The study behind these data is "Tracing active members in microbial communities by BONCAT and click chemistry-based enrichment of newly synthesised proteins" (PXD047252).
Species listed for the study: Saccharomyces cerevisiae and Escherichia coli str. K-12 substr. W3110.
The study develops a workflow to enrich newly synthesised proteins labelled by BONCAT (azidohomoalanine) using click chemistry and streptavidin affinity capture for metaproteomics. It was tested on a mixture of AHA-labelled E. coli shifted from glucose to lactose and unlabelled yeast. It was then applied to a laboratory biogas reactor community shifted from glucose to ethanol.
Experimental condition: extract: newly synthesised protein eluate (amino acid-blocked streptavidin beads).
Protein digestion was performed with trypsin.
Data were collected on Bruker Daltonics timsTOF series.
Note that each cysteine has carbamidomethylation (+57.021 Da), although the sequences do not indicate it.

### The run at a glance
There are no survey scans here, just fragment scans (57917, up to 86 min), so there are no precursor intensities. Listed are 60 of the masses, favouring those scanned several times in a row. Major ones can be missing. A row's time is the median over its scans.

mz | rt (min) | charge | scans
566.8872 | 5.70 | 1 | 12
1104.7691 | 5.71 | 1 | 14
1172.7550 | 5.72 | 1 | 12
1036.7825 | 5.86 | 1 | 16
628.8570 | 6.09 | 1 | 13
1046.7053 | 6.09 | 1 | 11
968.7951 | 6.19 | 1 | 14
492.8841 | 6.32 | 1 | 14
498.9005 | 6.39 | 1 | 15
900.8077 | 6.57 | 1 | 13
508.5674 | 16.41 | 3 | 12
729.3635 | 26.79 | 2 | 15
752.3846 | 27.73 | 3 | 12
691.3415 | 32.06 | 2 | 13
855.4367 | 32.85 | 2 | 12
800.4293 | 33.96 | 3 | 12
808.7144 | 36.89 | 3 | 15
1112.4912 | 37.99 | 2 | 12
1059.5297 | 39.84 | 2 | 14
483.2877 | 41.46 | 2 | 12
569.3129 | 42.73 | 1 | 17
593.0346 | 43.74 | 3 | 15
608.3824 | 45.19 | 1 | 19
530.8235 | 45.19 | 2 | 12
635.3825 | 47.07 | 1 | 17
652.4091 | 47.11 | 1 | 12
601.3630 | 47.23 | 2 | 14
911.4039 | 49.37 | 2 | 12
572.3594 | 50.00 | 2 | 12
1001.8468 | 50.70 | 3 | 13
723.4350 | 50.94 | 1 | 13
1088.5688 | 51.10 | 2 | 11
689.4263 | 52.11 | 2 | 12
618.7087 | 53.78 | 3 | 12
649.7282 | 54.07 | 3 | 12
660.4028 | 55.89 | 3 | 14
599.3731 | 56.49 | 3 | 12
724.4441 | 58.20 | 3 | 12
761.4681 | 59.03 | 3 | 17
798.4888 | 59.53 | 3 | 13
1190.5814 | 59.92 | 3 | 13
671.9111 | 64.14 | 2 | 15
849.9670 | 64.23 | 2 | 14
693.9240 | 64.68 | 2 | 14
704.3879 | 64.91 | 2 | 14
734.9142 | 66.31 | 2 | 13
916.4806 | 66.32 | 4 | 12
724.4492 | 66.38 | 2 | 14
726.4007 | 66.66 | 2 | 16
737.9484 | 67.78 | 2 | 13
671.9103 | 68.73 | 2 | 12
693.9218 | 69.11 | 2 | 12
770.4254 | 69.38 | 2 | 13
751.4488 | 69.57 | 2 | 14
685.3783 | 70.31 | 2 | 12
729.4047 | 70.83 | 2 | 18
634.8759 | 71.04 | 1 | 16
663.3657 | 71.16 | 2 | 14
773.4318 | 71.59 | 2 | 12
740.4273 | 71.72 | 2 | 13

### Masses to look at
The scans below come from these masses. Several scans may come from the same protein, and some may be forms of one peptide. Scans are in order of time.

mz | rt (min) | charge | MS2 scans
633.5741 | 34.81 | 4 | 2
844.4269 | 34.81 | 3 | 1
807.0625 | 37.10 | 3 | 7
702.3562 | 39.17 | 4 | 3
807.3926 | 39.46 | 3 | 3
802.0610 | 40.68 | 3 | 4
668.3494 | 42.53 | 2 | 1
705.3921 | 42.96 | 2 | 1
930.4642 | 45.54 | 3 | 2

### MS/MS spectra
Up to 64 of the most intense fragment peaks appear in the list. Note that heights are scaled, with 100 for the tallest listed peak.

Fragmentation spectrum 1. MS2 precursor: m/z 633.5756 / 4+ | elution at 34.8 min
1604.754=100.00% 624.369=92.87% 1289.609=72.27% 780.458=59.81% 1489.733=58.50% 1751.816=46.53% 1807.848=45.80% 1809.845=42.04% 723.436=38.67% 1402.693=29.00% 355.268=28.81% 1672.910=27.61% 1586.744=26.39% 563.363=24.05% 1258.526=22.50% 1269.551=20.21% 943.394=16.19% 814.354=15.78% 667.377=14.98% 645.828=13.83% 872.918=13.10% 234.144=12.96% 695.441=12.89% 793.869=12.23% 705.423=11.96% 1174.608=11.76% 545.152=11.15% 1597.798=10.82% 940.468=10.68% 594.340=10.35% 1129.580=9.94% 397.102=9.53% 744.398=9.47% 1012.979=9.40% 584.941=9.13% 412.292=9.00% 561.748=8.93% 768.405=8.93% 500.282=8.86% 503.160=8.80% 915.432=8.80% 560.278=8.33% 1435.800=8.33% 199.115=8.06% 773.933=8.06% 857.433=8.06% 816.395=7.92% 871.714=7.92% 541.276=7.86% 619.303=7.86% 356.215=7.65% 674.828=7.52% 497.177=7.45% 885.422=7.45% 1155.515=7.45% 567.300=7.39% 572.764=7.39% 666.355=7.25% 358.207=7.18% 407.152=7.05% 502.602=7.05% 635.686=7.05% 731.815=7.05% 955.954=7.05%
Proposed peptides:
1) KLLGPDVGFDSINDRPMAEELSK (prob. 90%)
Source protein: Uronate isomerase (uxaC, P0A8G3)
Fragment matches: {"y2": 234.144, "b3": 355.268, "internal GFDS": 407.152, "b4": 412.292, "b6": 624.369, "a7": 695.441, "b7-H2O": 705.423, "b7": 723.436, "b8": 780.458, "y14-H2O(2+)": 793.869, "b11": 1129.580, "y11": 1289.609, "y12": 1402.693, "y13": 1489.733, "y14-H2O": 1586.744, "y14": 1604.754, "y15": 1751.816}

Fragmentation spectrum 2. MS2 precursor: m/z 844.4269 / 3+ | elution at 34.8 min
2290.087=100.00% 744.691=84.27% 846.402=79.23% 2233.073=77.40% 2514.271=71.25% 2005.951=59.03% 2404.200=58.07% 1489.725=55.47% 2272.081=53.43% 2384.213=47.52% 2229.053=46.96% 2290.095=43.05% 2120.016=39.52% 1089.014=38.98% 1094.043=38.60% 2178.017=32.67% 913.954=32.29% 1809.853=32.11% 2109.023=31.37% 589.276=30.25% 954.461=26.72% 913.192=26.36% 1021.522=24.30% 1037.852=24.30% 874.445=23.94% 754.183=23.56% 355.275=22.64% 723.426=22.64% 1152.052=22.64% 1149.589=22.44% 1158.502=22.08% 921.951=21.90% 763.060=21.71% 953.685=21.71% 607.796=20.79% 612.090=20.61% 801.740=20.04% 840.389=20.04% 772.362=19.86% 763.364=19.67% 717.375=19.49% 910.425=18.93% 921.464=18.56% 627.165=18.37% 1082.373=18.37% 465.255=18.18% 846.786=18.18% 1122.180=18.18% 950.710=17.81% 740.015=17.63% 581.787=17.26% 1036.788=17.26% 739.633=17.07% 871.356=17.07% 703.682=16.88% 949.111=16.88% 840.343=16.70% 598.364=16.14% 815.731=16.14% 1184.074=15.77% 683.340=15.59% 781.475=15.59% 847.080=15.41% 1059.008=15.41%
The same neutral mass as scan 1, in a different charge state and at about the same time. Recurring here: that scan's b3, b7 and y13.
Proposed peptides:
1) KLLGPDVGFDSINDRPMAEELSK (prob. 75%)
Source protein: Uronate isomerase (uxaC, P0A8G3), if the peptide is right
Fragment matches: {"b3": 355.275, "b7": 723.426, "y17(2+)": 954.461, "y20(2+)": 1089.014, "b21(2+)": 1149.589, "b22-H2O(2+)": 1184.074, "y13": 1489.725, "y18-NH3": 2005.951, "y19": 2120.016, "y21-H2O": 2272.081, "y21": 2290.095}

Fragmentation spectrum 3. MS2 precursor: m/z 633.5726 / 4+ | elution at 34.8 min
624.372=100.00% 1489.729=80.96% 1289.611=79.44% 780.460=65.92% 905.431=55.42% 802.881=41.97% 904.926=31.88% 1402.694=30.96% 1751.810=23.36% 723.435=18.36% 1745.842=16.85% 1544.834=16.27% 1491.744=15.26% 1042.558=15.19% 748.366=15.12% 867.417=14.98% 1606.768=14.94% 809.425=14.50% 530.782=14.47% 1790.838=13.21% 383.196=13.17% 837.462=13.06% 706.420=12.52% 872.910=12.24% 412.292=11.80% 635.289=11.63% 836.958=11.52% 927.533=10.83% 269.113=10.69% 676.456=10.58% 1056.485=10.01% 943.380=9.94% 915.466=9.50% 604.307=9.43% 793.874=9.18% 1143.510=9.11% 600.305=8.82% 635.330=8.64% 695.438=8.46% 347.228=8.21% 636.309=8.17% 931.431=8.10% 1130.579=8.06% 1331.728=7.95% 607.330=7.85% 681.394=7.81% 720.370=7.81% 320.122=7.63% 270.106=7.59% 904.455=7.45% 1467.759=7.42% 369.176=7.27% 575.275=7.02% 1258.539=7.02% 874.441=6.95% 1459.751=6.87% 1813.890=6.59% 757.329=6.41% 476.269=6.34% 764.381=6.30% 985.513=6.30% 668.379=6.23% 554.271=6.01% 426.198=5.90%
Same precursor as scan 1 and at about the same time. Shared peaks include that scan's b4, b6, b7, b8, y11, y12, y13 and y15.
Proposed peptides:
1) KLLGPDVGFDSINDRPMAEELSK (prob. 99%)
Source protein: Uronate isomerase (uxaC, P0A8G3)
Fragment matches: {"internal GPD": 270.106, "internal GFD": 320.122, "y3": 347.228, "internal GPDV": 369.176, "b4": 412.292, "y4": 476.269, "y9(2+)": 530.782, "b6": 624.372, "y11-H2O(2+)": 636.309, "b7-NH3": 706.420, "b7": 723.435, "b8": 780.460, "y14-H2O(2+)": 793.874, "y14(2+)": 802.881, "y15-H2O(2+)": 867.417, "y16(2+)": 904.926, "y16(2+) M+1": 905.431, "b9": 927.533, "b10": 1042.558, "y11": 1289.611, "y12": 1402.694, "y13": 1489.729, "y15": 1751.810, "y16-H2O": 1790.838}

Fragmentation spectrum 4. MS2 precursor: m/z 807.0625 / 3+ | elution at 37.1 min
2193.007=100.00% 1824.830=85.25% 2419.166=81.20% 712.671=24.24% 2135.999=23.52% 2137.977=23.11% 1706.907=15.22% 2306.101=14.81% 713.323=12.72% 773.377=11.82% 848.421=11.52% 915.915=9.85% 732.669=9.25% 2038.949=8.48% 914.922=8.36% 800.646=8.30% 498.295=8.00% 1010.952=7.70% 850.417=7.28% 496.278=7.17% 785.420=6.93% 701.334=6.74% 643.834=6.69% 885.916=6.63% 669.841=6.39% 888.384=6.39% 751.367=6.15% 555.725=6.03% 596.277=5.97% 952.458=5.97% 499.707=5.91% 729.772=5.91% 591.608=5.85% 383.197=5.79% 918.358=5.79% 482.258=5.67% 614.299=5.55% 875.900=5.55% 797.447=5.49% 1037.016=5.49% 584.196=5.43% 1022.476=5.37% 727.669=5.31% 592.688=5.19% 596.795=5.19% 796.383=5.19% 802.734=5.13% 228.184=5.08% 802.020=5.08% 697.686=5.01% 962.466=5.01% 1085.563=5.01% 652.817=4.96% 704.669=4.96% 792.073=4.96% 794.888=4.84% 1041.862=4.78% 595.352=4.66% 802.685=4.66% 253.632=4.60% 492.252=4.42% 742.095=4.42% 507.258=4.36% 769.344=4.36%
Proposed peptides:
1) LLGPDVGFDSINDRPM(ox)AEELSK (prob. 90%)
Source protein: Uronate isomerase (uxaC, P0A8G3)
Fragment matches: {"b5": 496.278, "b6": 595.352, "y10(2+)": 596.277, "y12-NH3(2+)": 701.334, "y19(3+)": 712.671, "y15-NH3(2+)": 875.900, "y17(2+)": 962.466, "y18-H2O(2+)": 1010.952, "y16": 1824.830, "y18": 2038.949, "y19": 2135.999, "y20": 2193.007, "y21": 2306.101}

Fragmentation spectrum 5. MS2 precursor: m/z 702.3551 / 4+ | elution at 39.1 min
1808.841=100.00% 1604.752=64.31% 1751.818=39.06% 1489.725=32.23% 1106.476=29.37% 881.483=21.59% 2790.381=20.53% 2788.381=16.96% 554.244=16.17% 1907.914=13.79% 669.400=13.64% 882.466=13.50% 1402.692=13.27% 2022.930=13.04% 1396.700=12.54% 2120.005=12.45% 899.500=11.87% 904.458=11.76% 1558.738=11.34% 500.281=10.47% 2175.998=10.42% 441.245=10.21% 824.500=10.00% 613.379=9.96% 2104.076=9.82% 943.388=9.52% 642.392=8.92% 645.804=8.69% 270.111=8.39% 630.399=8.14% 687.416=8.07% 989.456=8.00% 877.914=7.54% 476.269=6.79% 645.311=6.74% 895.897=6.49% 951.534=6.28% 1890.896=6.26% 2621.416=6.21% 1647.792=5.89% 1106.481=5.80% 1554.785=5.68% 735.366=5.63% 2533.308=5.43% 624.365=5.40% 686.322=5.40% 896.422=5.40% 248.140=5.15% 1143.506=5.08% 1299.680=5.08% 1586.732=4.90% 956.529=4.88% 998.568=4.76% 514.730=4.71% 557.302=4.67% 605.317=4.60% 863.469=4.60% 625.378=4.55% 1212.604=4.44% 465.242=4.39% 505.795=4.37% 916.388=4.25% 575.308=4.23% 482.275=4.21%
Compared with scan 1, the neutral mass is about 275.12 Da heavier. Shared peaks include that scan's y12, y13, y14 and y15. Moved by the same mass: scan 1's b3 to 630.399 (b5 here), b4 to 687.416 (b6 here), b6 to 899.500 (b8 here), b7 to 998.568 (b9 here).
Proposed peptides:
1) QFKLLGPDVGFDSINDRPMAEELSK (prob. 99%)
Source protein: Uronate isomerase (uxaC, P0A8G3)
Fragment matches: {"a2": 248.140, "b8-H2O(2+)": 441.245, "y4": 476.269, "b4-NH3": 500.281, "y5": 605.317, "b5-NH3": 613.379, "b5": 630.399, "y11(2+)": 645.311, "b6-H2O": 669.400, "b6": 687.416, "b8-H2O": 881.483, "b8-NH3": 882.466, "y16-NH3(2+)": 896.422, "b8": 899.500, "y8": 904.458, "b9": 998.568, "b12-H2O": 1299.680, "y12": 1402.692, "y13": 1489.725, "y14-H2O": 1586.732, "y14": 1604.752, "y15": 1751.818, "y16": 1808.841, "y17-NH3": 1890.896, "y17": 1907.914, "y18": 2022.930, "y19": 2120.005}

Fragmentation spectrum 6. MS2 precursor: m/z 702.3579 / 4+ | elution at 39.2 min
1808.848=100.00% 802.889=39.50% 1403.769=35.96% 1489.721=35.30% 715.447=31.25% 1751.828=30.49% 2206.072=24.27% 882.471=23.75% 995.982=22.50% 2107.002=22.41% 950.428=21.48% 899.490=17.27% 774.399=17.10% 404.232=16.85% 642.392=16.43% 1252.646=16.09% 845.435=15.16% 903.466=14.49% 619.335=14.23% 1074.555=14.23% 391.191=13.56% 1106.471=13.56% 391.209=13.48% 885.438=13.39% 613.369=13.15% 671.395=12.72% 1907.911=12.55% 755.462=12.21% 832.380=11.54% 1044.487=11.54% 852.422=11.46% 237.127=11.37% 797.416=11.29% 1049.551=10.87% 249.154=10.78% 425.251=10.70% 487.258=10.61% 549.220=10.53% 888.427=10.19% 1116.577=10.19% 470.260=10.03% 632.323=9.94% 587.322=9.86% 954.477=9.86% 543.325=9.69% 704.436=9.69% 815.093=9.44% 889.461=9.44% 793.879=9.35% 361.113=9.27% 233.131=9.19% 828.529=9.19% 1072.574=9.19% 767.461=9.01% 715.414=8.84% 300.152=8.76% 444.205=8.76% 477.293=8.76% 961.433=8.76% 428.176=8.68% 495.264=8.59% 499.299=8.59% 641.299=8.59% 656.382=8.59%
The same precursor as scan 5 and at about the same time. Shared peaks include that scan's b8, y13, y15, y16 and y17.
Proposed peptides:
1) QFKLLGPDVGFDSINDRPMAEELSK (prob. 90%)
Source protein: Uronate isomerase (uxaC, P0A8G3)
Fragment matches: {"b3": 404.232, "y8-NH3(2+)": 444.205, "b4-H2O": 499.299, "b5-NH3": 613.369, "y14-H2O(2+)": 793.879, "y14(2+)": 802.889, "b8-NH3": 882.471, "b8": 899.490, "y17(2+)": 954.477, "y13": 1489.721, "y15": 1751.828, "y16": 1808.848, "y17": 1907.911}

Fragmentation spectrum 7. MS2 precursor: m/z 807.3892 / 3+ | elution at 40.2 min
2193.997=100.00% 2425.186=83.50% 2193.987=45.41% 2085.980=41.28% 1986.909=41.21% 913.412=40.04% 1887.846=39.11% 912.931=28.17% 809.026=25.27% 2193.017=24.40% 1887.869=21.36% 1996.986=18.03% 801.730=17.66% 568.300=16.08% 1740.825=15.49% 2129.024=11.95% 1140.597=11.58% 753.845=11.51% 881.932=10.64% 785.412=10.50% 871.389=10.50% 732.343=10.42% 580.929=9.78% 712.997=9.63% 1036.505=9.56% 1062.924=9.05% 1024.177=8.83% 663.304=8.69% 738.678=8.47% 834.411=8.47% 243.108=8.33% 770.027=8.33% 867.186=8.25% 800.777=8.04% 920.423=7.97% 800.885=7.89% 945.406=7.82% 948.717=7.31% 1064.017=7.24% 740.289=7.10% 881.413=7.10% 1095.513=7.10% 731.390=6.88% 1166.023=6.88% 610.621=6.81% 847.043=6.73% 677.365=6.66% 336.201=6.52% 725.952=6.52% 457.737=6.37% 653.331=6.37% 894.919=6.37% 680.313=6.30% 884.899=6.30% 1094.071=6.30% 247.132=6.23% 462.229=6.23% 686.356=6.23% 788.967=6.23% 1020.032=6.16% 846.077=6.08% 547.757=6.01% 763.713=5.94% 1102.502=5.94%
Proposed peptides:
1) LLGPDVGFDSIN(deam)DRPM(ox)AEELSK (prob. 50%)
Source protein: Uronate isomerase (uxaC, P0A8G3), if the peptide is right
Fragment matches: {"y13(2+)": 753.845, "parent-NH3(3+)": 801.730, "y16-CH4SO(2+)": 881.413, "y15(2+)": 884.899, "y16(2+)": 913.412, "y8": 920.423, "y20": 2193.997}

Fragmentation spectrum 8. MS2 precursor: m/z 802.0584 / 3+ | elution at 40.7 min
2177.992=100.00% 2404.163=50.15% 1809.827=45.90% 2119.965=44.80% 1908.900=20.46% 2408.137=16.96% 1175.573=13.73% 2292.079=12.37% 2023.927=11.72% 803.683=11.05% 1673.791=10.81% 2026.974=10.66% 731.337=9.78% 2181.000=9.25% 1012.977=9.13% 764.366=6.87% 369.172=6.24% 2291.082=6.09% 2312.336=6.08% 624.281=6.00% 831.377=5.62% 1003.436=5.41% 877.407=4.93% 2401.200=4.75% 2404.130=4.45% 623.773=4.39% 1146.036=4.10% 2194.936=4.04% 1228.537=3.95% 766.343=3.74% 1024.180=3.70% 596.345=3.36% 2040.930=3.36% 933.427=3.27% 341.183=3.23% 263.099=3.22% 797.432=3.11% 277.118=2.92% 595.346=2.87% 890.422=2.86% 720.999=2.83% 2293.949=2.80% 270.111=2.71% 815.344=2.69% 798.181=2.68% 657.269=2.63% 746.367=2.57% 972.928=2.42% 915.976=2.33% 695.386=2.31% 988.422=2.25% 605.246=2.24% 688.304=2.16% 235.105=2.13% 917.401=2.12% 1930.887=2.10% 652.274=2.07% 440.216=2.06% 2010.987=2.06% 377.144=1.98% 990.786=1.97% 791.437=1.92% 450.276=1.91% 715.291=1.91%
Proposed peptides:
1) LLGPDVGFDSIN(deam)DRPMAEELSK (prob. 50%)
Source protein: Uronate isomerase (uxaC, P0A8G3), if the peptide is right
Fragment matches: {"b6": 595.346, "y21(3+)": 764.366, "y21(2+)": 1146.036, "y10": 1175.573, "y16": 1809.827, "y17": 1908.900, "y18": 2023.927, "b19-NH3": 2040.930, "y20": 2177.992, "y21": 2291.082, "y21 M+1": 2292.079, "parent": 2404.163}

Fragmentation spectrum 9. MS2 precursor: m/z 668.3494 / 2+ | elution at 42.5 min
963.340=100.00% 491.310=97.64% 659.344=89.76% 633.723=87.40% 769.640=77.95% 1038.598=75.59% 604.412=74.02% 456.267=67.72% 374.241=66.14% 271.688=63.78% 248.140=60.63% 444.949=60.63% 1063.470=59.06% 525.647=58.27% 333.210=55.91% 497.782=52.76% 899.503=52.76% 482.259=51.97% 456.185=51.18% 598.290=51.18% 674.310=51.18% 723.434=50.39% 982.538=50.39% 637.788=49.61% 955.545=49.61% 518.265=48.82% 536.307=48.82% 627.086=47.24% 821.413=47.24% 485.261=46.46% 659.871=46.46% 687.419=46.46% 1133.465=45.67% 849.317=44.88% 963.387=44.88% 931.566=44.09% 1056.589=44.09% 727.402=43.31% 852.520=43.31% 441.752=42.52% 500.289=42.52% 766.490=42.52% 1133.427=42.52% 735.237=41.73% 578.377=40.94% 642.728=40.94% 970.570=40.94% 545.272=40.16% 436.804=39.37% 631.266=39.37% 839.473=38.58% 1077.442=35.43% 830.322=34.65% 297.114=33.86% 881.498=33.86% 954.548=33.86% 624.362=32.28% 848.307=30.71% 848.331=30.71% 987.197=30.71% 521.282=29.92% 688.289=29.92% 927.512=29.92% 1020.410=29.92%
Proposed peptides:
1) QFKLLGPDVGFD (prob. 50%)
Source protein: Uronate isomerase (uxaC, P0A8G3), if the peptide is right
Fragment matches: {"a2": 248.140, "b4-NH3": 500.289, "y6-H2O": 631.266, "parent-H2O(2+)": 659.344, "b6": 687.419, "y7-H2O": 688.289, "b8-H2O": 881.498, "b8": 899.503}

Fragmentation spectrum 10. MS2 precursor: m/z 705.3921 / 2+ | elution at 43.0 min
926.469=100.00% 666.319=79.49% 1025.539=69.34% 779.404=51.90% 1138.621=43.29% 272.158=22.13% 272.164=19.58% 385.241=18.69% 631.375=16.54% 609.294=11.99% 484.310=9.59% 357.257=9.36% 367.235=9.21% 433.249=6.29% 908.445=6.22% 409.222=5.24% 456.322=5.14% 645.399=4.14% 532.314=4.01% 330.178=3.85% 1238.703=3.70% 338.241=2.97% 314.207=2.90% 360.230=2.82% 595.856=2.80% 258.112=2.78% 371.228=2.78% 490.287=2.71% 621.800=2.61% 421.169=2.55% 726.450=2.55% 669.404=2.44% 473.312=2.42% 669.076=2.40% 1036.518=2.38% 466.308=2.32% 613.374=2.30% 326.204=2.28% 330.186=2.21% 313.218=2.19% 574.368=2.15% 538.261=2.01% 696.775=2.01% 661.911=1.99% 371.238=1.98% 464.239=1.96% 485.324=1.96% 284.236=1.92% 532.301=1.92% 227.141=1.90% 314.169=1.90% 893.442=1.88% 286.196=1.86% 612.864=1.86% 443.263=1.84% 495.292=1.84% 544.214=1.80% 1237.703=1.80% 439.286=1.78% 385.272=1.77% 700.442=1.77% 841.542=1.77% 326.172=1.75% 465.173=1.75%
Proposed peptides:
1) TAVLVFLGAEYAR (prob. 99%)
Source protein: Uronate isomerase (uxaC, P0A8G3)
Fragment matches: {"b3": 272.158, "internal LVF": 360.230, "b4-H2O": 367.235, "b4": 385.241, "y3": 409.222, "internal GAEY": 421.169, "b5-H2O": 466.308, "internal LVFL": 473.312, "b5": 484.310, "y4": 538.261, "y5": 609.294, "b6-H2O": 613.374, "b6": 631.375, "y6": 666.319, "b7-H2O": 726.450, "y7": 779.404, "y8-H2O": 908.445, "y8": 926.469, "y9": 1025.539, "y10": 1138.621, "y11": 1237.703}

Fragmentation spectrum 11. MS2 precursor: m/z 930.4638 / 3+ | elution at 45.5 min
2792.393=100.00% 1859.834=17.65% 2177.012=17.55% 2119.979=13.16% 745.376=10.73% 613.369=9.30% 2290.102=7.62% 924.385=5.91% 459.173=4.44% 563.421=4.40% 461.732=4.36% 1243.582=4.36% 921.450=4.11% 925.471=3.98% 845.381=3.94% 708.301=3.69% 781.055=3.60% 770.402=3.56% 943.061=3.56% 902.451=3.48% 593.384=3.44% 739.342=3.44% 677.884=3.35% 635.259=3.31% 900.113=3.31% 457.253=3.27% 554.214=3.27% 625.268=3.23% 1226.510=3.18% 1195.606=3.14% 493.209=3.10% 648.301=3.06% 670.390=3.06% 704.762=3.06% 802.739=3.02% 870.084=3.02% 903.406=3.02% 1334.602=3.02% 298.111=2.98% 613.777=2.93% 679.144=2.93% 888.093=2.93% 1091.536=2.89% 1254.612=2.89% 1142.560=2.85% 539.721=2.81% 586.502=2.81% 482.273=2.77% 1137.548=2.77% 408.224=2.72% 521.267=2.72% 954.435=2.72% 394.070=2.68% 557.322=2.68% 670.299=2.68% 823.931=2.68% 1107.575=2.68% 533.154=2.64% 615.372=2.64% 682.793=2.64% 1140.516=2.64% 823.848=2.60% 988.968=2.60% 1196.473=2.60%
Relative to scan 5, the neutral mass is about 17.02 Da lighter. Recurring here: that scan's y19. Shifted by that mass: scan 5's b5 to 613.369, b6 to 670.390.
Proposed peptides:
1) (pyro)-QFKLLGPDVGFDSINDRPMAEELSK (prob. 60%)
Source protein: Uronate isomerase (uxaC, P0A8G3), if the peptide is right
Fragment matches: {"b4-H2O": 482.273, "b5": 613.369, "b6": 670.390, "y19": 2119.979, "y20": 2177.012, "y21": 2290.102}

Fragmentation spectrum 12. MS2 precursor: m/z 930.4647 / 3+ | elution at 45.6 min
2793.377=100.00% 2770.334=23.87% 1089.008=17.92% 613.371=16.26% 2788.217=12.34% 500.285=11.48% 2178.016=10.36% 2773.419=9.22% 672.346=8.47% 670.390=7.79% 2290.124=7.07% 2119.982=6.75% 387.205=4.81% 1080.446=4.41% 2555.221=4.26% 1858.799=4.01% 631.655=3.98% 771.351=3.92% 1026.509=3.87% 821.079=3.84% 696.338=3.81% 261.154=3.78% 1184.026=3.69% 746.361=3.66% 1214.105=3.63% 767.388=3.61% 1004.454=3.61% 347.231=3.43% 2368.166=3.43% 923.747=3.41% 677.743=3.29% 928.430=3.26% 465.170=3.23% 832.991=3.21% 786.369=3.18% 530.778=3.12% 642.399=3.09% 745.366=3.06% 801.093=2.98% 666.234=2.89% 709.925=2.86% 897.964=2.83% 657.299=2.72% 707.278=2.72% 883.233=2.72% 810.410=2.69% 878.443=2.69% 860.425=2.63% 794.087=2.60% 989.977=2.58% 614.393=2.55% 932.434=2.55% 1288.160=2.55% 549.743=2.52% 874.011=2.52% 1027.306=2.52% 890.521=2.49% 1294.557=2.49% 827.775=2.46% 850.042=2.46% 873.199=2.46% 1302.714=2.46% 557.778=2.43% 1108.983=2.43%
Relative to scan 5, this peptide measures about 17.02 Da lighter. Recurring here: that scan's y19. Moved by the same mass: that scan's b5 to 613.371, b6 to 670.390.
Proposed peptides:
1) (pyro)-QFKLLGPDVGFDSINDRPMAEELSK (prob. 90%)
Source protein: Uronate isomerase (uxaC, P0A8G3)
Fragment matches: {"y3": 347.231, "b3": 387.205, "b4": 500.285, "y9(2+)": 530.778, "b5": 613.371, "a6": 642.399, "b6": 670.390, "y13(2+)": 745.366, "y20(2+)": 1089.008, "y19": 2119.982, "y21": 2290.124}

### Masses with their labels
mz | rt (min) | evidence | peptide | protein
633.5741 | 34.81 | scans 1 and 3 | KLLGPDVGFDSINDRPMAEELSK | uxaC
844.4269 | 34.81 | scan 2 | KLLGPDVGFDSINDRPMAEELSK (uncertain) | uxaC, if the peptide is right
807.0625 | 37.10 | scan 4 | LLGPDVGFDSINDRPM(ox)AEELSK | uxaC
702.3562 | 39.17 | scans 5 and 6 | QFKLLGPDVGFDSINDRPMAEELSK | uxaC
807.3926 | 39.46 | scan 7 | LLGPDVGFDSIN(deam)DRPM(ox)AEELSK (only a guess) | uxaC, if the peptide is right
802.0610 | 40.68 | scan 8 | LLGPDVGFDSIN(deam)DRPMAEELSK (only a guess) | uxaC, if the peptide is right
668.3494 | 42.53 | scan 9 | QFKLLGPDVGFD (only a guess) | uxaC, if the peptide is right
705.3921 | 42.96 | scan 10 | TAVLVFLGAEYAR | uxaC
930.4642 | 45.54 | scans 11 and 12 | (pyro)-QFKLLGPDVGFDSINDRPMAEELSK | uxaC

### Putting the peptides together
- Scans 1, 3, 4, 5, 6, 10 and 12: 4 peptides of Uronate isomerase (uxaC, P0A8G3). These scans cover residues 277-289 and 308-332 of its 470 residues. Scans 2, 7, 8, 9 and 11 may belong here too.